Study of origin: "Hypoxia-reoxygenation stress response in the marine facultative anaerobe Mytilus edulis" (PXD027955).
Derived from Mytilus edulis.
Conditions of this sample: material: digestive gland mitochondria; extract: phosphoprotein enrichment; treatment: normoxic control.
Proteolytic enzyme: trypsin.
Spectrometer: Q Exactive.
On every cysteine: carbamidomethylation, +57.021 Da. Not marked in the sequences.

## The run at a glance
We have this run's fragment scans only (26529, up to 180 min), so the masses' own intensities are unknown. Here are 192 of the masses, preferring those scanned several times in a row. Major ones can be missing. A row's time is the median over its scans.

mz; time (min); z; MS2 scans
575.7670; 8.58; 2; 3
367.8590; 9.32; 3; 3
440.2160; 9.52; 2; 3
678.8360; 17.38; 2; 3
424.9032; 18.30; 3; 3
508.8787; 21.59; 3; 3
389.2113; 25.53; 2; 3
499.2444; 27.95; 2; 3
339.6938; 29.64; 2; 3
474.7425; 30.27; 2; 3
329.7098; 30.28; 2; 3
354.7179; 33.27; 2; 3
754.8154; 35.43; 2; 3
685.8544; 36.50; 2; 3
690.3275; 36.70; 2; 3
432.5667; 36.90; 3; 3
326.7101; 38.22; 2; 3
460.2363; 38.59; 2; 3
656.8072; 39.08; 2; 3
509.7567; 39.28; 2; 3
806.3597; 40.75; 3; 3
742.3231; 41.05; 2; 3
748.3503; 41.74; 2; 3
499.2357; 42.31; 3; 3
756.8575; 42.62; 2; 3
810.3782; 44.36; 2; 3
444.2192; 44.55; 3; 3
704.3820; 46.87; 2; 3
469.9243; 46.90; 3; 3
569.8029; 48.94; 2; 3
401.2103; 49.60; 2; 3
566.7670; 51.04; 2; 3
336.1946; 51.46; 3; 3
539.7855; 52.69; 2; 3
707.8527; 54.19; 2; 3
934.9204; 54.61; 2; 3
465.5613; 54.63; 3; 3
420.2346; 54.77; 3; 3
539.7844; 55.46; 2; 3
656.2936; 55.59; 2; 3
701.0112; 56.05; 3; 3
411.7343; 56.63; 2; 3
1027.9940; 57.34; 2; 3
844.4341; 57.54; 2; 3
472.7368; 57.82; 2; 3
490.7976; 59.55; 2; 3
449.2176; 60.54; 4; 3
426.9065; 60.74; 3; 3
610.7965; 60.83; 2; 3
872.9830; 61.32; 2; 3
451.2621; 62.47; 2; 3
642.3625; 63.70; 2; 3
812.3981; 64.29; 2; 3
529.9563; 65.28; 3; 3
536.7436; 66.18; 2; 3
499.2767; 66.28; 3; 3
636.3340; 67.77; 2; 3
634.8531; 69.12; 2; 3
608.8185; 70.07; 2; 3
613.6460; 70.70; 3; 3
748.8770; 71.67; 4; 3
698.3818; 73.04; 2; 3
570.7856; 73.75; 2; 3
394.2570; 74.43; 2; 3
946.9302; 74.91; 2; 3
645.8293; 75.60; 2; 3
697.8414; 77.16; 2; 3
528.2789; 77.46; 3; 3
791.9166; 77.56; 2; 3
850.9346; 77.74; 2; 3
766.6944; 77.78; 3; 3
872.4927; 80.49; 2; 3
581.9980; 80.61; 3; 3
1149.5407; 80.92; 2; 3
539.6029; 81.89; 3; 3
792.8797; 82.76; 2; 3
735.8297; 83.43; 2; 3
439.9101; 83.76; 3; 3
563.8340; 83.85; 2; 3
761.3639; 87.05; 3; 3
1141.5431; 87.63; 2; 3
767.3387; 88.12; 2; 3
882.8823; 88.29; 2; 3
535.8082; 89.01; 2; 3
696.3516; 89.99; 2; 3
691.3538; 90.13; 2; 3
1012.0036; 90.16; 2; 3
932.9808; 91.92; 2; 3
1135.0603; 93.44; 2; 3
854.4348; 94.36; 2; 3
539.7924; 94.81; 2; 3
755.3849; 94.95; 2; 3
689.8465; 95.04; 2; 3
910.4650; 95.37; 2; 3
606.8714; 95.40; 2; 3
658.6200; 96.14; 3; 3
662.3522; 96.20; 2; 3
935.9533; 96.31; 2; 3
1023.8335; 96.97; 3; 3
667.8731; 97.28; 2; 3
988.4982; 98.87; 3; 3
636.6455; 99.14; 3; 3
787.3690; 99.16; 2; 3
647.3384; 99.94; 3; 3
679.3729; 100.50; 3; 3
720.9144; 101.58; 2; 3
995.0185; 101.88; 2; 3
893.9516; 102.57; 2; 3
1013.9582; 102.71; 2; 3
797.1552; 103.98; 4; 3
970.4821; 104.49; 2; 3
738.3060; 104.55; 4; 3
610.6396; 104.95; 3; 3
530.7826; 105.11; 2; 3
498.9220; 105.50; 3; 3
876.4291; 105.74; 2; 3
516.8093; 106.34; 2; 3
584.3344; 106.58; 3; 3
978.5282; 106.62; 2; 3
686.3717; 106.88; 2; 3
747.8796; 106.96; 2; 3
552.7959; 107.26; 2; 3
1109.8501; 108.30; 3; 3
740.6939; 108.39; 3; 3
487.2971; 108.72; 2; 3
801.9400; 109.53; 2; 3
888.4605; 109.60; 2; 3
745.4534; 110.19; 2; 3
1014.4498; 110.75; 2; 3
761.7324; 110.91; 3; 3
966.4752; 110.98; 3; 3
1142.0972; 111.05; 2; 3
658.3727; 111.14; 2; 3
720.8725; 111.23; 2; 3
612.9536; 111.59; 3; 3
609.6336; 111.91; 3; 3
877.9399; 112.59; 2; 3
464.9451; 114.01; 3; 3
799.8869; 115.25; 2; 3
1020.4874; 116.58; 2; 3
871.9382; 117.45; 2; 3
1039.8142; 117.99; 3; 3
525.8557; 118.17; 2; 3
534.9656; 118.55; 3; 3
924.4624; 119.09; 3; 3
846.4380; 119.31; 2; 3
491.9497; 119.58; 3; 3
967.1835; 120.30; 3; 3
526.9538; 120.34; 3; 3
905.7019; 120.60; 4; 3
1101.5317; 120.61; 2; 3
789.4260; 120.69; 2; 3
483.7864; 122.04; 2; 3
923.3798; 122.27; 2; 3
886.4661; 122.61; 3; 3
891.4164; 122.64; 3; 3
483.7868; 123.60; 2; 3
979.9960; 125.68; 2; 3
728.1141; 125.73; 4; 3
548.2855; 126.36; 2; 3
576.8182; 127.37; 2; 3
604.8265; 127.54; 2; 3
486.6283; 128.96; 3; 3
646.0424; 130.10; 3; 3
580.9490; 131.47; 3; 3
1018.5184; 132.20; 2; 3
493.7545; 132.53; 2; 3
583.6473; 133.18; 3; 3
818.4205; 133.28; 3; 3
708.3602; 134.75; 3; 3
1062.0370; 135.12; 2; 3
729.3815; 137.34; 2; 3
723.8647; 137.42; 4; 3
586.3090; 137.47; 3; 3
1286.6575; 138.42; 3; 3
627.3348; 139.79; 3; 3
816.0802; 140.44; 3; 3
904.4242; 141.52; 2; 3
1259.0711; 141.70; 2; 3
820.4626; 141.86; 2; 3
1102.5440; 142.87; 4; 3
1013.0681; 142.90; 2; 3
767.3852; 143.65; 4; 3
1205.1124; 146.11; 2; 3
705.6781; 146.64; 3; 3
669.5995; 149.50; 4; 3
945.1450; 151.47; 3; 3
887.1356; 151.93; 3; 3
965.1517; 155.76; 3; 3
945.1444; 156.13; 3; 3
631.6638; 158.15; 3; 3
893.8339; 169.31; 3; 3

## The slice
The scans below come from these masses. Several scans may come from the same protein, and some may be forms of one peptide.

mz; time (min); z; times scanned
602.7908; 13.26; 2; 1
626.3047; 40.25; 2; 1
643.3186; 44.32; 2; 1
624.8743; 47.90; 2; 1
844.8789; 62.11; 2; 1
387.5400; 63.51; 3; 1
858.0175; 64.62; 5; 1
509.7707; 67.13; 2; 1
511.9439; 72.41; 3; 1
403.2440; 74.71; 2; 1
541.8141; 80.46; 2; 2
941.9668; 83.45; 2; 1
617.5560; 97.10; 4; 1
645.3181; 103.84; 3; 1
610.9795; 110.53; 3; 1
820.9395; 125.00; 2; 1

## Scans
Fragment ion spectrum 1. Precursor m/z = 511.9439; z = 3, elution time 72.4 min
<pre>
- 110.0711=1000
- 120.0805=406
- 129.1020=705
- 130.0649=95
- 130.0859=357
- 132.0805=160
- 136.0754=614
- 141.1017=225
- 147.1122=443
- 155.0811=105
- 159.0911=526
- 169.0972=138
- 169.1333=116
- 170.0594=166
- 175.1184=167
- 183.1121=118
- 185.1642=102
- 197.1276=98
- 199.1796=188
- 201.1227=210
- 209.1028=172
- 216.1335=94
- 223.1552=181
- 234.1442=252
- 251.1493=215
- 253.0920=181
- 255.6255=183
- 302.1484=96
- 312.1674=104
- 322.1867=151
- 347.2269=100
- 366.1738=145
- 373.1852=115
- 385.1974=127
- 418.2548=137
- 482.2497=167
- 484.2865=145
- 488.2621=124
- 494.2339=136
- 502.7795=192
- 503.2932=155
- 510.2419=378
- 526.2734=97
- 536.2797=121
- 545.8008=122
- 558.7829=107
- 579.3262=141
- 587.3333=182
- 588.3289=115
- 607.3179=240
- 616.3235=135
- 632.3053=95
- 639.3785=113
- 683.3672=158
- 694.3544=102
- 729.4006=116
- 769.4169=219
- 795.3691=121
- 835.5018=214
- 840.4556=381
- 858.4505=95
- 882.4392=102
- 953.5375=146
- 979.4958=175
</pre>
Marked peaks: y1 at 147.1122, y2 at 234.1442, y3 at 347.2269, y4 at 484.2865, y7 at 769.4169, y8 at 840.4556, y9 at 953.5375, y10^2+ at 545.8008, y13^2+ at 683.3672, y14^3+ at 488.2621, b2 at 169.0972, b4 at 373.1852, y1-H2O at 129.1020, y1-NH3 at 130.0859, y2-H2O at 216.1335, a2 at 141.1017, internal-PGF at 302.1484, internal-AHL at 322.1867, internal-LDH at 366.1738, internal-PGFAH at 510.2419, imm H at 110.0711, imm F at 120.0805
Proposed sequence: APGFAHLAGLDHISK - high, 99%
Source protein: Complex I-49kD (MEDL_26464, A0A8S3RW55)

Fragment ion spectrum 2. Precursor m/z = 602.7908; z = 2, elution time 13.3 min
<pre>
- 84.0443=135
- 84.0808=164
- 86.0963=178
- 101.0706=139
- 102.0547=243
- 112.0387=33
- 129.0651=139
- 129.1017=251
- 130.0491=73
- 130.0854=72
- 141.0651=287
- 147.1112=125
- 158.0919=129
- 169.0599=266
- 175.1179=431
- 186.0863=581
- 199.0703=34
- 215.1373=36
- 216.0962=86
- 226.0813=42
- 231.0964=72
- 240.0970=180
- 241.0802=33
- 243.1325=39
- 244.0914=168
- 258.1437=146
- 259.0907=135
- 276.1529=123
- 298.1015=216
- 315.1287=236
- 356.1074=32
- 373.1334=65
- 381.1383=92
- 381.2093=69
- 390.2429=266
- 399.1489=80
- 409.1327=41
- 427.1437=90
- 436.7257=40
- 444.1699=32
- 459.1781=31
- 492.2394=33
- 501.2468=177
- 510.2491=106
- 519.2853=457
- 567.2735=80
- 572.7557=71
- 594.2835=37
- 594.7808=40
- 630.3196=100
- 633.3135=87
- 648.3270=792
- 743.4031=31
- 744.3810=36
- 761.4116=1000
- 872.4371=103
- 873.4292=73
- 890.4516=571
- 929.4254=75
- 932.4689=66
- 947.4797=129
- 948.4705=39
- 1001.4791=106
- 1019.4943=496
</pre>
Marked peaks: y1 at 175.1179, y3 at 390.2429, y4 at 519.2853, y5 at 648.3270, y6 at 761.4116, y6^2+ at 381.2093, y7 at 890.4516, y8 at 1019.4943, y8^2+ at 510.2491, y9^2+ at 567.2735, b2 at 186.0863, b3 at 315.1287, b4 at 444.1699, y5-H2O at 630.3196, y6-H2O at 743.4031, y6-NH3 at 744.3810, y7-H2O at 872.4371, y7-NH3 at 873.4292, y7-H2O^2+ at 436.7257, y8-H2O at 1001.4791, y8-H2O^2+ at 501.2468, b2-NH3 at 169.0599, b3-NH3 at 298.1015, b4-NH3 at 427.1437, a2 at 158.0919, internal-EL-CO at 215.1373, internal-NE-CO at 216.0962, internal-NE-H2O at 226.0813, internal-EE-CO at 231.0964, internal-EE-H2O at 241.0802, internal-EL at 243.1325, internal-NE at 244.0914, internal-EE at 259.0907, internal-NEE at 373.1334, imm E-H2O at 84.0443, imm K-NH3 at 84.0808, imm L/I at 86.0963, imm E at 102.0547
Proposed sequence: ANEELEESKR - high, 99%
Source protein: AMPH (MEDL_17398, A0A8S3R7Y7)

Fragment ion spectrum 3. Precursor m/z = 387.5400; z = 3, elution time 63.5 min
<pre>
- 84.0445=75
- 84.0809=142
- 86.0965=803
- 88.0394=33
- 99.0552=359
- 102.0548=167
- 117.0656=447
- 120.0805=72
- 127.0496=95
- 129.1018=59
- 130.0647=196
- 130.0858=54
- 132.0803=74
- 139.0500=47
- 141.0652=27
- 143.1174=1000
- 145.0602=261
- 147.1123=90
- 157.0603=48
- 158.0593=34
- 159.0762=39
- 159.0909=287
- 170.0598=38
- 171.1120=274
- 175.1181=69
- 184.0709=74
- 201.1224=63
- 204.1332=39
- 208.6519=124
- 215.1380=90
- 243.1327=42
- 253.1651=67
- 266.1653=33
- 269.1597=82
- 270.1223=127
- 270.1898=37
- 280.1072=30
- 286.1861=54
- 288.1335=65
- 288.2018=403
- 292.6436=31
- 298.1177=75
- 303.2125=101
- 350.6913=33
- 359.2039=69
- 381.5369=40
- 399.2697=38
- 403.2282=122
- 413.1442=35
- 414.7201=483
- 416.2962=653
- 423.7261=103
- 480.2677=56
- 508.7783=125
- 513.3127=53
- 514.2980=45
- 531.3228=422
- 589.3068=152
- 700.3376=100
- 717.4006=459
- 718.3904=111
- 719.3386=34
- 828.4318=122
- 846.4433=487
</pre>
Marked peaks: y1 at 147.1123, y2 at 303.2125, y3 at 416.2962, y3^2+ at 208.6519, y4 at 531.3228, y4^2+ at 266.1653, y5 at 717.4006, y5^2+ at 359.2039, y6 at 846.4433, y6^2+ at 423.7261, y7^2+ at 480.2677, y8^2+ at 508.7783, b2 at 145.0602, y1-H2O at 129.1018, y1-NH3 at 130.0858, y2-NH3 at 286.1861, y3-NH3 at 399.2697, y4-H2O at 513.3127, y4-NH3 at 514.2980, y5-NH3^2+ at 350.6913, y6-H2O at 828.4318, y6-H2O^2+ at 414.7201, b2-H2O at 127.0496, b3-H2O at 184.0709, a2 at 117.0656, parent-H2O^3+ at 381.5369, internal-GI-CO at 143.1174, internal-GI at 171.1120, internal-IE-CO at 215.1380, internal-IE at 243.1327, internal-LR at 270.1898, imm E-H2O at 84.0445, imm K-NH3 at 84.0809, imm L/I at 86.0965, imm D at 88.0394, imm E at 102.0548, imm W at 159.0909
Proposed sequence: GSGIEWDLRK - high, 99%
Source protein: Complex I-49kD (MEDL_26464, A0A8S3RW55)

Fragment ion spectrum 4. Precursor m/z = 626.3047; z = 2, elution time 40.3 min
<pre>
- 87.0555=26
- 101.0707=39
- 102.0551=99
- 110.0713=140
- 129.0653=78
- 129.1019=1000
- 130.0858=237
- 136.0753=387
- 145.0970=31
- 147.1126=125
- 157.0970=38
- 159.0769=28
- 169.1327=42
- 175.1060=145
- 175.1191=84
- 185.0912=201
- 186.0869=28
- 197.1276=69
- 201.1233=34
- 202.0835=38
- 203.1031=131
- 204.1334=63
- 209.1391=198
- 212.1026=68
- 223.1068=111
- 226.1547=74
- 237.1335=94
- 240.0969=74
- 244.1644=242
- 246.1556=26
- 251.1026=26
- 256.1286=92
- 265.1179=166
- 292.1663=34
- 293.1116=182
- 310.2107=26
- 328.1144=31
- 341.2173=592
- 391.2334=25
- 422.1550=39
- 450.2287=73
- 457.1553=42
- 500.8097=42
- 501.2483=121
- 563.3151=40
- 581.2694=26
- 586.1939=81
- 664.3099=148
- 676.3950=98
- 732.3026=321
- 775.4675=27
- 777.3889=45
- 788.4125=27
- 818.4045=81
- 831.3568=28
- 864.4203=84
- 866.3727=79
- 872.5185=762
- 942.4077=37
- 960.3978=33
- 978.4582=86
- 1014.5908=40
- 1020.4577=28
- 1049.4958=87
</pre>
Marked peaks: y1 at 147.1126, y2 at 244.1644, y3 at 341.2173, y4 at 501.2483, y5 at 664.3099, y6 at 777.3889, y7 at 864.4203, y8 at 978.4582, y9 at 1049.4958, b2 at 203.1031, y1-H2O at 129.1019, y1-NH3 at 130.0858, y2-H2O at 226.1547, b2-H2O at 185.0912, b3-H2O at 256.1286, a2 at 175.1060, imm N at 87.0555, imm Y at 136.0753
Proposed sequence: TTANSIYCPPK - high, 99%
Source protein: PSMD11 (MEDL_53525, A0A8S3U5Z8)

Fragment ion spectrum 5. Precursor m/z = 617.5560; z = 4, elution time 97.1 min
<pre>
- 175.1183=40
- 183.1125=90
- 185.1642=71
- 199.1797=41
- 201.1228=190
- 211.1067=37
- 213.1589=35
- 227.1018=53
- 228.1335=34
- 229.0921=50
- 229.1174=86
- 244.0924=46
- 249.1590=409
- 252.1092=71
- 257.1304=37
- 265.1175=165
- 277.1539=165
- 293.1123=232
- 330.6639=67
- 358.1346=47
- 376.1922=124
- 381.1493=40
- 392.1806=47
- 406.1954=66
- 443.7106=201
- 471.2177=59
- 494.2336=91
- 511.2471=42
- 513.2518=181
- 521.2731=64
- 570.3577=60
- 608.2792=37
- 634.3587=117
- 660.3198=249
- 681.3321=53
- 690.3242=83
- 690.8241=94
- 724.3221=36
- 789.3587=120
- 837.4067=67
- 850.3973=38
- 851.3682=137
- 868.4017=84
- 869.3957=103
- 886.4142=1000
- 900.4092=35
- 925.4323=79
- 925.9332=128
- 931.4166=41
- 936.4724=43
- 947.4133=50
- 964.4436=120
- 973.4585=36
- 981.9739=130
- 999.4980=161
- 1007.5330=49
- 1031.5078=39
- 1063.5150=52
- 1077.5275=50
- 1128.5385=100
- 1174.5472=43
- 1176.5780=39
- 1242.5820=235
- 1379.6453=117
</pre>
Marked peaks: y1 at 175.1183, y3 at 376.1922, y4 at 513.2518, y4^2+ at 257.1304, y5 at 660.3198, y5^2+ at 330.6639, y6 at 789.3587, y7 at 886.4142, y7^2+ at 443.7106, y8 at 999.4980, y9 at 1128.5385, y10 at 1242.5820, y11 at 1379.6453, y11^2+ at 690.3242, y14^2+ at 868.4017, y15^2+ at 925.4323, y16^2+ at 981.9739, y17^2+ at 1031.5078, b2 at 277.1539, b3 at 406.1954, y7-NH3 at 869.3957, y16-NH3^2+ at 973.4585, a2 at 249.1590, internal-VL-CO at 185.1642, internal-EV-CO at 201.1228, internal-EV-H2O at 211.1067, internal-VL at 213.1589, internal-PE at 227.1018, internal-LN at 228.1335, internal-NN at 229.0921, internal-EV at 229.1174, internal-NE at 244.0924, internal-HN at 252.1092, internal-YE-CO at 265.1175, internal-YE at 293.1123, internal-NNE at 358.1346, internal-HNE at 381.1493, internal-YEV at 392.1806, internal-LNNE at 471.2177, internal-NELH at 494.2336, y11^2+ 13C at 690.8241, y15^2+ 13C at 925.9332
Proposed sequence: IYEVLNNELHNELPEFHNSR - high, 99%
Source protein: AMPH (MEDL_17398, A0A8S3R7Y7)

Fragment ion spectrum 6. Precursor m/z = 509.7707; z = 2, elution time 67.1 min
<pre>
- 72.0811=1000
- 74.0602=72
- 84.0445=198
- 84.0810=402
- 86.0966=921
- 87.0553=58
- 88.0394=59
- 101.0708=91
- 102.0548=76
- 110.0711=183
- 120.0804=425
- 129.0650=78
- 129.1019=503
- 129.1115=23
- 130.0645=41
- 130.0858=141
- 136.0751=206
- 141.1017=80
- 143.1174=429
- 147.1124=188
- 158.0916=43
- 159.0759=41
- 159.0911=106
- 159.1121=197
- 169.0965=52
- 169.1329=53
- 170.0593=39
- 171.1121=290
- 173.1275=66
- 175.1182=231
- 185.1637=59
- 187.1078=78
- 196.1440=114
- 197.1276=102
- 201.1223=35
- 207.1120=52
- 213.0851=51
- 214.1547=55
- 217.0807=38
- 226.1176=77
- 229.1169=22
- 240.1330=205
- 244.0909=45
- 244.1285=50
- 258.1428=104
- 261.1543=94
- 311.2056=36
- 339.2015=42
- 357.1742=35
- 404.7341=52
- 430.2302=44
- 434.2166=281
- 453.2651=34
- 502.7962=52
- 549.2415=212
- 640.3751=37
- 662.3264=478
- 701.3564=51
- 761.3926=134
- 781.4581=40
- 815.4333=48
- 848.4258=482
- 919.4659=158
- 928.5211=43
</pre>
Marked peaks: y1 at 175.1182, y3 at 434.2166, y4 at 549.2415, y5 at 662.3264, y6 at 761.3926, y7 at 848.4258, y8 at 919.4659, b2 at 171.1121, b3 at 258.1428, y1-NH3 at 158.0916, b3-H2O at 240.1330, b4-H2O at 339.2015, a2 at 143.1174, internal-AS at 159.0759, internal-SV-CO at 159.1121, internal-SV-H2O at 169.0965, internal-SV at 187.1078, internal-LD-CO at 201.1223, internal-LD at 229.1169, internal-DQ at 244.0909, internal-LDQ at 357.1742, imm V at 72.0811, imm Q-NH3 at 84.0445, imm L/I at 86.0966, imm D at 88.0394, imm Q at 101.0708, imm R at 129.1115
Proposed sequence: VASVLDQMR - high, 99%
Source protein: ADPGK (MEDL_43337, A0A8S3THE2)

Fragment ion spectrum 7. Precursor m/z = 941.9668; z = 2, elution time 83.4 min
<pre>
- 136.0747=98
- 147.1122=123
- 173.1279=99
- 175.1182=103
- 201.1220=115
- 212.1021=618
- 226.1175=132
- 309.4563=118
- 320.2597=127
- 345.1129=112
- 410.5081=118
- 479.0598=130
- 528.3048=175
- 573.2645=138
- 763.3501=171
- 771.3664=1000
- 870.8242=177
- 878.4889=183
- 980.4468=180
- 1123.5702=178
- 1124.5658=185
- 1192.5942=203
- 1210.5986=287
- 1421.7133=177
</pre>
Marked peaks: nothing assigned
Proposed sequence: unknown

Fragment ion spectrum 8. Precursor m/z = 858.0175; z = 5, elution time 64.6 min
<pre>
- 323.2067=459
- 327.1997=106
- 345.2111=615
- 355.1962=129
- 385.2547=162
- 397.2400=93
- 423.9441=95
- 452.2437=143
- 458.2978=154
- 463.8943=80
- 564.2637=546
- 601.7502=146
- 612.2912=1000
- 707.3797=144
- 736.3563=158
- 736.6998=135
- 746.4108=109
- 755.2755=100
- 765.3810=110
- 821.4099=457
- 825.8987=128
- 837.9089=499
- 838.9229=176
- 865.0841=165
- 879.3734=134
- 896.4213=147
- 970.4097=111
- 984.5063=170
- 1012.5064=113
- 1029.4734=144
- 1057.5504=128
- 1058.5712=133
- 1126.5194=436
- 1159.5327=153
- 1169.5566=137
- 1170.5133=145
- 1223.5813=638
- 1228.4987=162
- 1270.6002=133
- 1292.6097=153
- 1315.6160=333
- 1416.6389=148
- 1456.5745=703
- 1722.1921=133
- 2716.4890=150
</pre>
Marked peaks: y3 at 345.2111, y4 at 458.2978, y9 at 1029.4734, y10 at 1126.5194, y11 at 1223.5813, y11^2+ at 612.2912, y15^2+ at 837.9089, y18^2+ at 984.5063, b21^2+ at 1159.5327, y3-H2O at 327.1997, b9-H2O at 970.4097, internal-PPK at 323.2067, internal-KPQ[+0.9840] at 355.1962
Proposed sequence: QTAVENSEEM[+15.9949]PLHAPPKPQ[+0.9840]SEPPVPPKEPPPEDDDIPTK at M+1 - very low, 25% / QTAVENSEEM[+15.9949]PLHAPPKPQSEPPVPPKEPPPEDDDIPTK at M+2 - very low, 15% / QTAVEN[+0.9840]SEEM[+15.9949]PLHAPPKPQSEPPVPPKEPPPEDDDIPTK at M+1 - very low, 15%
Source protein: AMPH (MEDL_17398, A0A8S3R7Y7), if the peptide is right

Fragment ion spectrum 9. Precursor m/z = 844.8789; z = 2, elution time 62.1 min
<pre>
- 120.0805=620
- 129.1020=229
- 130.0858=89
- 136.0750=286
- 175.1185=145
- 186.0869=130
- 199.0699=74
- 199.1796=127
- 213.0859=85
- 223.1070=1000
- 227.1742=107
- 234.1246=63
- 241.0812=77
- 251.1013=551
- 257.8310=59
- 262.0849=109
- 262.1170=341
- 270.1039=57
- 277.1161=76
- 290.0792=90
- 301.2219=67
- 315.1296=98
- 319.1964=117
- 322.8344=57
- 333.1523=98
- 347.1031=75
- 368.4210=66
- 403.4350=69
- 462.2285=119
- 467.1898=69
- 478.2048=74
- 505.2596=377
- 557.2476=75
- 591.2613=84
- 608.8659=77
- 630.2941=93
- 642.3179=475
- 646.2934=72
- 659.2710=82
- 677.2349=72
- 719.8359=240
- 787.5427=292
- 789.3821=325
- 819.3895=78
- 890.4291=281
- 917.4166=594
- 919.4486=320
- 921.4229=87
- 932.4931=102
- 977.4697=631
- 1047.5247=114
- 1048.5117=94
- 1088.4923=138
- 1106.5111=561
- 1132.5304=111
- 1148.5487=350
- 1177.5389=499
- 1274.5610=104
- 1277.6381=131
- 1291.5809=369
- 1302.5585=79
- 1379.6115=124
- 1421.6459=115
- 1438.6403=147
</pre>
Marked peaks: y3 at 319.1964, y5 at 505.2596, y6 at 642.3179, y7 at 789.3821, y8 at 890.4291, y9 at 977.4697, y10 at 1106.5111, y11 at 1177.5389, y12 at 1291.5809, y12^2+ at 646.2934, y13 at 1438.6403, y13^2+ at 719.8359, b2 at 251.1013, y1-H2O at 129.1020, y1-NH3 at 130.0858, y10-H2O at 1088.4923, y12-NH3 at 1274.5610, y13-NH3 at 1421.6459, a2 at 223.1070, internal-NA at 186.0869, internal-FN-CO at 234.1246, internal-FN at 262.1170, internal-NAE at 315.1296, internal-FNA at 333.1523, imm F at 120.0805, imm Y at 136.0750
Proposed sequence: SYFNAESTFHGETAK - high, 99%
Source protein: AMPH (MEDL_17398, A0A8S3R7Y7)

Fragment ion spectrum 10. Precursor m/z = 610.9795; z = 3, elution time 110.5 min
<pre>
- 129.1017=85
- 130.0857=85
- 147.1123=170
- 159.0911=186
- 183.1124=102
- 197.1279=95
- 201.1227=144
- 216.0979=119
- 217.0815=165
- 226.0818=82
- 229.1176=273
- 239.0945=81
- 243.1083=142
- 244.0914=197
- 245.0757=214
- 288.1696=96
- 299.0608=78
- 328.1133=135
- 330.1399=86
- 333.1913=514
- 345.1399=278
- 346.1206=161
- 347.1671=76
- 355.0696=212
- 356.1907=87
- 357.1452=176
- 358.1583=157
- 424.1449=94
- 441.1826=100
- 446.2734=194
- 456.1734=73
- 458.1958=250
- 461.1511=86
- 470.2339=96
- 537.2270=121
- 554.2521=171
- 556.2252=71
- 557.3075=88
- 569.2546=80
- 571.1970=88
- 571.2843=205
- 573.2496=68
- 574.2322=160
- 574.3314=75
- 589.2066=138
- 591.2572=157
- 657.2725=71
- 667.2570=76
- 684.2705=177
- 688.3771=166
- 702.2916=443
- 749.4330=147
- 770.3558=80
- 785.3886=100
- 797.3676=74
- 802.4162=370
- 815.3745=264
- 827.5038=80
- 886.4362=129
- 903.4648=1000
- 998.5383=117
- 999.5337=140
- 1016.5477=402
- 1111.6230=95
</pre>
Marked peaks: y1 at 147.1123, y2 at 333.1913, y3 at 446.2734, y4 at 574.3314, y5 at 688.3771, y6 at 802.4162, y7 at 903.4648, y8 at 1016.5477, b2 at 229.1176, b3 at 358.1583, b5 at 574.2322, b6 at 702.2916, b7 at 815.3745, y1-H2O at 129.1017, y1-NH3 at 130.0857, y4-NH3 at 557.3075, y6-NH3 at 785.3886, y7-NH3 at 886.4362, y8-H2O at 998.5383, y9-H2O at 1111.6230, b5-H2O at 556.2252, b7-H2O at 797.3676, a2 at 201.1227, internal-TN at 216.0979, internal-TD at 217.0815, internal-NQ at 243.1083, internal-DQ at 244.0914, internal-DE at 245.0757, internal-DET-H2O at 328.1133, internal-TNN at 330.1399, internal-TDQ at 345.1399, internal-DET at 346.1206, internal-NQI at 356.1907, internal-TNNQ at 458.1958, internal-DETD at 461.1511, internal-NNQI at 470.2339, imm W at 159.0911, y8-H2O 13C at 999.5337
Proposed sequence: IDETDQLLTNNQIWK - high, 99%
Source protein: Complex I-49kD (MEDL_26464, A0A8S3RW55)

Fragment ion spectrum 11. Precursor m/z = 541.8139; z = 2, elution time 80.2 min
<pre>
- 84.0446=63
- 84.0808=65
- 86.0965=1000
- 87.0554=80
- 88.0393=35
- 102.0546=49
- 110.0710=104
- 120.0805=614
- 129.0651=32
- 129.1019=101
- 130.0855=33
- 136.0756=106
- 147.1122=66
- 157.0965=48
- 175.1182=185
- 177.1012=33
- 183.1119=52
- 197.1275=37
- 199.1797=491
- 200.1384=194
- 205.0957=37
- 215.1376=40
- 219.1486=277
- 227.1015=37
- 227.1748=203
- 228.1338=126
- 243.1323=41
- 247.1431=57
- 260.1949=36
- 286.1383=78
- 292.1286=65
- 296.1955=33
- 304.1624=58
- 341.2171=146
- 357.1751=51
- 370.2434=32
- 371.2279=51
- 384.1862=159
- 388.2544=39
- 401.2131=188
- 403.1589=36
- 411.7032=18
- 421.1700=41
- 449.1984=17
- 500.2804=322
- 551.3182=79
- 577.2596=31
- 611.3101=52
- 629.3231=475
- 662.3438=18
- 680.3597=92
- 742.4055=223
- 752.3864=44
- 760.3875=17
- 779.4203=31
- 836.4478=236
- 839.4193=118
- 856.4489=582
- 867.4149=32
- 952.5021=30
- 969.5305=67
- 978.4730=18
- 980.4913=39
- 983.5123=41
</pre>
Marked peaks: y1 at 175.1182, y2 at 304.1624, y3 at 401.2131, y4 at 500.2804, y5 at 629.3231, y6 at 742.4055, y7 at 856.4489, y8 at 969.5305, b2 at 227.1748, b3 at 341.2171, y3-NH3 at 384.1862, y5-H2O at 611.3101, y7-NH3 at 839.4193, y8-NH3 at 952.5021, a2 at 199.1797, internal-VP at 197.1275, internal-LN-CO at 200.1384, internal-IE-CO at 215.1376, internal-PE at 227.1015, internal-LN at 228.1338, internal-IE at 243.1323, internal-NIE at 357.1751, imm E-H2O at 84.0446, imm L/I at 86.0965, imm N at 87.0554, imm E at 102.0546
Proposed sequence: LLNIEVPER - high, 99%
Source protein: Complex I-49kD (MEDL_26464, A0A8S3RW55)

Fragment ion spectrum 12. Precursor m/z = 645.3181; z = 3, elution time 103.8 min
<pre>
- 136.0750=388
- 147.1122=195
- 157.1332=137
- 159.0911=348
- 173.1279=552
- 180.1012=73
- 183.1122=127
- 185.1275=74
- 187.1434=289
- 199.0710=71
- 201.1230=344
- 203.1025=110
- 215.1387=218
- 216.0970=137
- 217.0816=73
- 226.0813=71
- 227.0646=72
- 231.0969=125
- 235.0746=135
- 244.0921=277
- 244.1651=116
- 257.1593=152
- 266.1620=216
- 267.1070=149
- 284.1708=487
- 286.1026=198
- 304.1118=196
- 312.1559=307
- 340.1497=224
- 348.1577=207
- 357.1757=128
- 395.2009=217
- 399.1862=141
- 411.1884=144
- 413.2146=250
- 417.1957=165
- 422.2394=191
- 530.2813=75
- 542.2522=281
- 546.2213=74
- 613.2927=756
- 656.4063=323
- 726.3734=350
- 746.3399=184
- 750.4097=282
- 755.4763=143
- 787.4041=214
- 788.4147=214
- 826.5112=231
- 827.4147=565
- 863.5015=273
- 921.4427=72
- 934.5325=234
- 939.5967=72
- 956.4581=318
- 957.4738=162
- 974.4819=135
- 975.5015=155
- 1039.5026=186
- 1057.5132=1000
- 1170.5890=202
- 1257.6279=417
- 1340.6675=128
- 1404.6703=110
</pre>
Marked peaks: y1 at 147.1122, y2 at 284.1708, y3 at 413.2146, y4 at 542.2522, y5 at 613.2927, y6 at 726.3734, y7 at 827.4147, y8 at 956.4581, y9 at 1057.5132, y10 at 1170.5890, y11 at 1257.6279, y12 at 1404.6703, b2 at 201.1230, b4 at 417.1957, b5 at 530.2813, y2-H2O at 266.1620, y3-H2O at 395.2009, y9-H2O at 1039.5026, y12-CH4SO at 1340.6675, b2-H2O at 183.1122, b4-H2O at 399.1862, b7-H2O at 746.3399, a2 at 173.1279, internal-LA-CO at 157.1332, internal-LA at 185.1275, internal-TL-CO at 187.1434, internal-DT-H2O at 199.0710, internal-TE-CO at 203.1025, internal-TL at 215.1387, internal-DT at 217.0816, internal-TE at 231.0969, internal-M[+15.9949]S at 235.0746, internal-EH at 267.1070, internal-SDT-H2O at 286.1026, internal-SDT at 304.1118, internal-LM[+15.9949]S at 348.1577
Proposed sequence: LSDTLM[+15.9949]SITETLAEEHK - high, 99%
Source protein: AMPH (MEDL_17398, A0A8S3R7Y7)

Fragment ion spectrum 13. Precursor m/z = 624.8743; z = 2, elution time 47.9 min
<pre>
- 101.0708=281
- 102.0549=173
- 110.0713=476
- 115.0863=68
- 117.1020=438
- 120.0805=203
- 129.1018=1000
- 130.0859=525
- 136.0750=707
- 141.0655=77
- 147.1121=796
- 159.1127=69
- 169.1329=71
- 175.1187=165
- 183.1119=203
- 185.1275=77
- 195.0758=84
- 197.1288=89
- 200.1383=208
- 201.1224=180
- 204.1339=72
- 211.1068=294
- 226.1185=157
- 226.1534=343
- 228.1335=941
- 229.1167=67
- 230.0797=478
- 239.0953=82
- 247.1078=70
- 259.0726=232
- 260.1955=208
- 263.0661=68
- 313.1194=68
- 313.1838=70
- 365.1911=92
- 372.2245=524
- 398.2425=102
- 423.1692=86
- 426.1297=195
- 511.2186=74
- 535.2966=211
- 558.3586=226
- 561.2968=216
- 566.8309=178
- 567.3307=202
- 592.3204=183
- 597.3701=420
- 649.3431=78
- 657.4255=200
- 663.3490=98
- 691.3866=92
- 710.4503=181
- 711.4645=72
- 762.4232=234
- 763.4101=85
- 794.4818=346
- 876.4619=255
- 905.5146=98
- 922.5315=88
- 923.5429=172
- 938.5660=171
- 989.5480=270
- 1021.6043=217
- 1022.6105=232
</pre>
Marked peaks: y1 at 147.1121, y2 at 260.1955, y5 at 558.3586, y6 at 657.4255, y7 at 794.4818, y9 at 1021.6043, b2 at 228.1335, b5 at 592.3204, b6 at 691.3866, b7 at 762.4232, b8 at 876.4619, b9 at 989.5480, y1-H2O at 129.1018, y1-NH3 at 130.0859, y8-NH3 at 905.5146, y10-NH3^2+ at 566.8309, b2-NH3 at 211.1068, a2 at 200.1383, internal-VQH at 365.1911, imm Q at 101.0708, imm H at 110.0713, y10-NH3^2+ 13C at 567.3307, y9 13C at 1022.6105
Proposed sequence: VQVQHVANLIK - high, 99%
Source protein: PSMD11 (MEDL_53525, A0A8S3U5Z8)

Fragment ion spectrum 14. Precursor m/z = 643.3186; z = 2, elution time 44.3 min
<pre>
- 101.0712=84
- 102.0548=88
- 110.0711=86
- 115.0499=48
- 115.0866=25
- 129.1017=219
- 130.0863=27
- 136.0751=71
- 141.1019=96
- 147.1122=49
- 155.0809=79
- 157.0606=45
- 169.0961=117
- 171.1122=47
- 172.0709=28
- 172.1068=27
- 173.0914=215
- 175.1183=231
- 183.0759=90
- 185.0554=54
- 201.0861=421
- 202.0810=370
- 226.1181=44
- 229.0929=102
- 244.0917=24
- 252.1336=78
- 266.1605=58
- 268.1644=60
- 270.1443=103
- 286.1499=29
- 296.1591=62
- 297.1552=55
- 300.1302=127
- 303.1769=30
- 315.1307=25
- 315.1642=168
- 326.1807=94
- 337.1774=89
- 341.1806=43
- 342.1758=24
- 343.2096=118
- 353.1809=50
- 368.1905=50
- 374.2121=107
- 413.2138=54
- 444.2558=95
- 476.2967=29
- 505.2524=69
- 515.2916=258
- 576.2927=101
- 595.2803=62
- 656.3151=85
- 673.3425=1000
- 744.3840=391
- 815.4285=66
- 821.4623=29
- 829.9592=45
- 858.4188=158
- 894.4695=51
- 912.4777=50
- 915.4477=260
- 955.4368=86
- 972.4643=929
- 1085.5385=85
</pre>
Marked peaks: y1 at 175.1183, y2 at 303.1769, y3 at 374.2121, y4 at 505.2524, y5 at 576.2927, y6 at 673.3425, y6^2+ at 337.1774, y7 at 744.3840, y8 at 858.4188, y9 at 915.4477, y10 at 972.4643, y11 at 1085.5385, b2 at 201.0861, y2-NH3 at 286.1499, y6-NH3 at 656.3151, y10-NH3 at 955.4368, b2-H2O at 183.0759, b3-H2O at 296.1591, b4-H2O at 353.1809, b7-H2O at 595.2803, a1 at 102.0548, a2 at 173.0914, internal-GG at 115.0499, internal-AP-CO at 141.1019, internal-AP at 169.0961, internal-IG at 171.1122, internal-GN at 172.0709, internal-GGN at 229.0929, internal-GGNA at 300.1302, internal-IGGN at 342.1758, imm Q at 101.0712
Proposed sequence: EAIGGNAPAMAQR - high, 99%
Source protein: ADPGK (MEDL_43337, A0A8S3THE2)

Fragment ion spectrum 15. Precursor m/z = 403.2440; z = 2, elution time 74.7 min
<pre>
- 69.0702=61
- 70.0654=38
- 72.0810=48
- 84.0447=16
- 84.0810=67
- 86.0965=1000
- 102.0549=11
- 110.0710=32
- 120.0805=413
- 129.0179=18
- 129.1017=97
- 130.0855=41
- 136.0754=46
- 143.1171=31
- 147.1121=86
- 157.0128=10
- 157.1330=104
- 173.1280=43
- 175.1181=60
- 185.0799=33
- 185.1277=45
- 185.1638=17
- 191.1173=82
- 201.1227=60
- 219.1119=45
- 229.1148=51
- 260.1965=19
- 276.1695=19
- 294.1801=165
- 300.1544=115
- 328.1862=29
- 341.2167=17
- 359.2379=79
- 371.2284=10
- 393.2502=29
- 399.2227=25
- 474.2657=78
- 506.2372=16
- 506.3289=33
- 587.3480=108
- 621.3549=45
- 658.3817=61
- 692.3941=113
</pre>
Marked peaks: y1 at 147.1121, y2 at 294.1801, y3 at 393.2502, y4 at 506.3289, y5 at 621.3549, y6 at 692.3941, b2 at 185.1277, b3 at 300.1544, y1-H2O at 129.1017, y1-NH3 at 130.0855, y2-H2O at 276.1695, a2 at 157.1330, internal-DLV at 328.1862, internal-ADLV at 399.2227, imm V at 72.0810, imm K-NH3 at 84.0810, imm L/I at 86.0965, imm F at 120.0805
Proposed sequence: IADLVFK - high, 98%
Source protein: Complex I assembly factor ACAD9, mitochondrial (MEDL_4068, A0A8S3PXC1)

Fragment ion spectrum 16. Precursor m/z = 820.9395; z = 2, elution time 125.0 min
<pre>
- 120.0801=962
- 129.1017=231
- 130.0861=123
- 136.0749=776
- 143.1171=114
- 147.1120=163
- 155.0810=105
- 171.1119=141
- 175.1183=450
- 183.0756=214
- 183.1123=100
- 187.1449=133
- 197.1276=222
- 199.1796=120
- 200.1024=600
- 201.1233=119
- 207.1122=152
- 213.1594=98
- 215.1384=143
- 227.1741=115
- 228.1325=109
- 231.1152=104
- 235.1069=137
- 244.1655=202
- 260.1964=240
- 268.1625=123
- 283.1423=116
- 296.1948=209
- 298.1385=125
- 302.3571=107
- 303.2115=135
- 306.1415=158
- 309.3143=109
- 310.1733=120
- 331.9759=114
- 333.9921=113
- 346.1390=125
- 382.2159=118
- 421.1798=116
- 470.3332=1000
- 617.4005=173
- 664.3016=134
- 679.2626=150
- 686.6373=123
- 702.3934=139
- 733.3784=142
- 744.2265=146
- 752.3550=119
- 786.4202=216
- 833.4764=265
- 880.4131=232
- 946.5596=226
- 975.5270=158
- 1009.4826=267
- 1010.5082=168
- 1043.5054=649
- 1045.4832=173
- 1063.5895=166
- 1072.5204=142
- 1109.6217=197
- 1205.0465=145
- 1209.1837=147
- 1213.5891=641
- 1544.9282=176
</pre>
Marked peaks: y1 at 147.1120, y2 at 260.1964, y4 at 470.3332, y5 at 617.4005, y7 at 833.4764, y8 at 946.5596, y9 at 1109.6217, b2 at 200.1024, y1-H2O at 129.1017, y1-NH3 at 130.0861, b2-NH3 at 183.0756, imm F at 120.0801, imm Y at 136.0749
Proposed sequence: AQFGQYLSEFPLIK - high, 99%
Source protein: Complex I assembly factor ACAD9, mitochondrial (MEDL_4068, A0A8S3PXC1)

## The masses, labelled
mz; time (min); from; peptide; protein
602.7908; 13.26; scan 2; ANEELEESKR; AMPH (A0A8S3R7Y7)
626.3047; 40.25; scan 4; TTANSIYCPPK; PSMD11 (A0A8S3U5Z8)
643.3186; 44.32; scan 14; EAIGGNAPAMAQR; ADPGK (A0A8S3THE2)
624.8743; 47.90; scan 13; VQVQHVANLIK; PSMD11 (A0A8S3U5Z8)
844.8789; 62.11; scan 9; SYFNAESTFHGETAK; AMPH (A0A8S3R7Y7)
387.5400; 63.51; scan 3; GSGIEWDLRK; Complex I-49kD (A0A8S3RW55)
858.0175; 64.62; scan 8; QTAVENSEEM[+15.9949]PLHAPPKPQ[+0.9840]SEPPVPPKEPPPEDDDIPTK at M+1 (only a guess); AMPH (A0A8S3R7Y7), if the peptide is right
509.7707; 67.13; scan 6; VASVLDQMR; ADPGK (A0A8S3THE2)
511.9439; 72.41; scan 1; APGFAHLAGLDHISK; Complex I-49kD (A0A8S3RW55)
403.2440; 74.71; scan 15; IADLVFK; Complex I assembly factor ACAD9, mitochondrial (A0A8S3PXC1)
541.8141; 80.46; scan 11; LLNIEVPER; Complex I-49kD (A0A8S3RW55)
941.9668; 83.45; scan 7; not assigned; -
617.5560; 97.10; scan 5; IYEVLNNELHNELPEFHNSR; AMPH (A0A8S3R7Y7)
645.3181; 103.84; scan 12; LSDTLM[+15.9949]SITETLAEEHK; AMPH (A0A8S3R7Y7)
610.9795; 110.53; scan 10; IDETDQLLTNNQIWK; Complex I-49kD (A0A8S3RW55)
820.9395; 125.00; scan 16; AQFGQYLSEFPLIK; Complex I assembly factor ACAD9, mitochondrial (A0A8S3PXC1)

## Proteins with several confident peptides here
- Scans 1, 3, 10 and 11: 4 peptides of Complex I-49kD (MEDL_26464, A0A8S3RW55). These scans cover residues 91-99, 180-194, 220-229 and 351-365 of its 388 residues.
- Scans 2, 5, 9 and 12: 4 peptides of AMPH (MEDL_17398, A0A8S3R7Y7). These scans cover residues 98-127 and 137-168 of its 539 residues. Scan 8 may belong here too.
- Scans 4 and 13: 2 peptides of PSMD11 (MEDL_53525, A0A8S3U5Z8). These scans cover residues 136-146 and 286-296 of its 363 residues.
- Scans 6 and 14: 2 peptides of ADPGK (MEDL_43337, A0A8S3THE2). These scans cover residues 136-148 and 332-340 of its 476 residues.
- Scans 15 and 16: 2 peptides of Complex I assembly factor ACAD9, mitochondrial (MEDL_4068, A0A8S3PXC1). These scans cover residues 863-876 and 1134-1140 of its 1154 residues.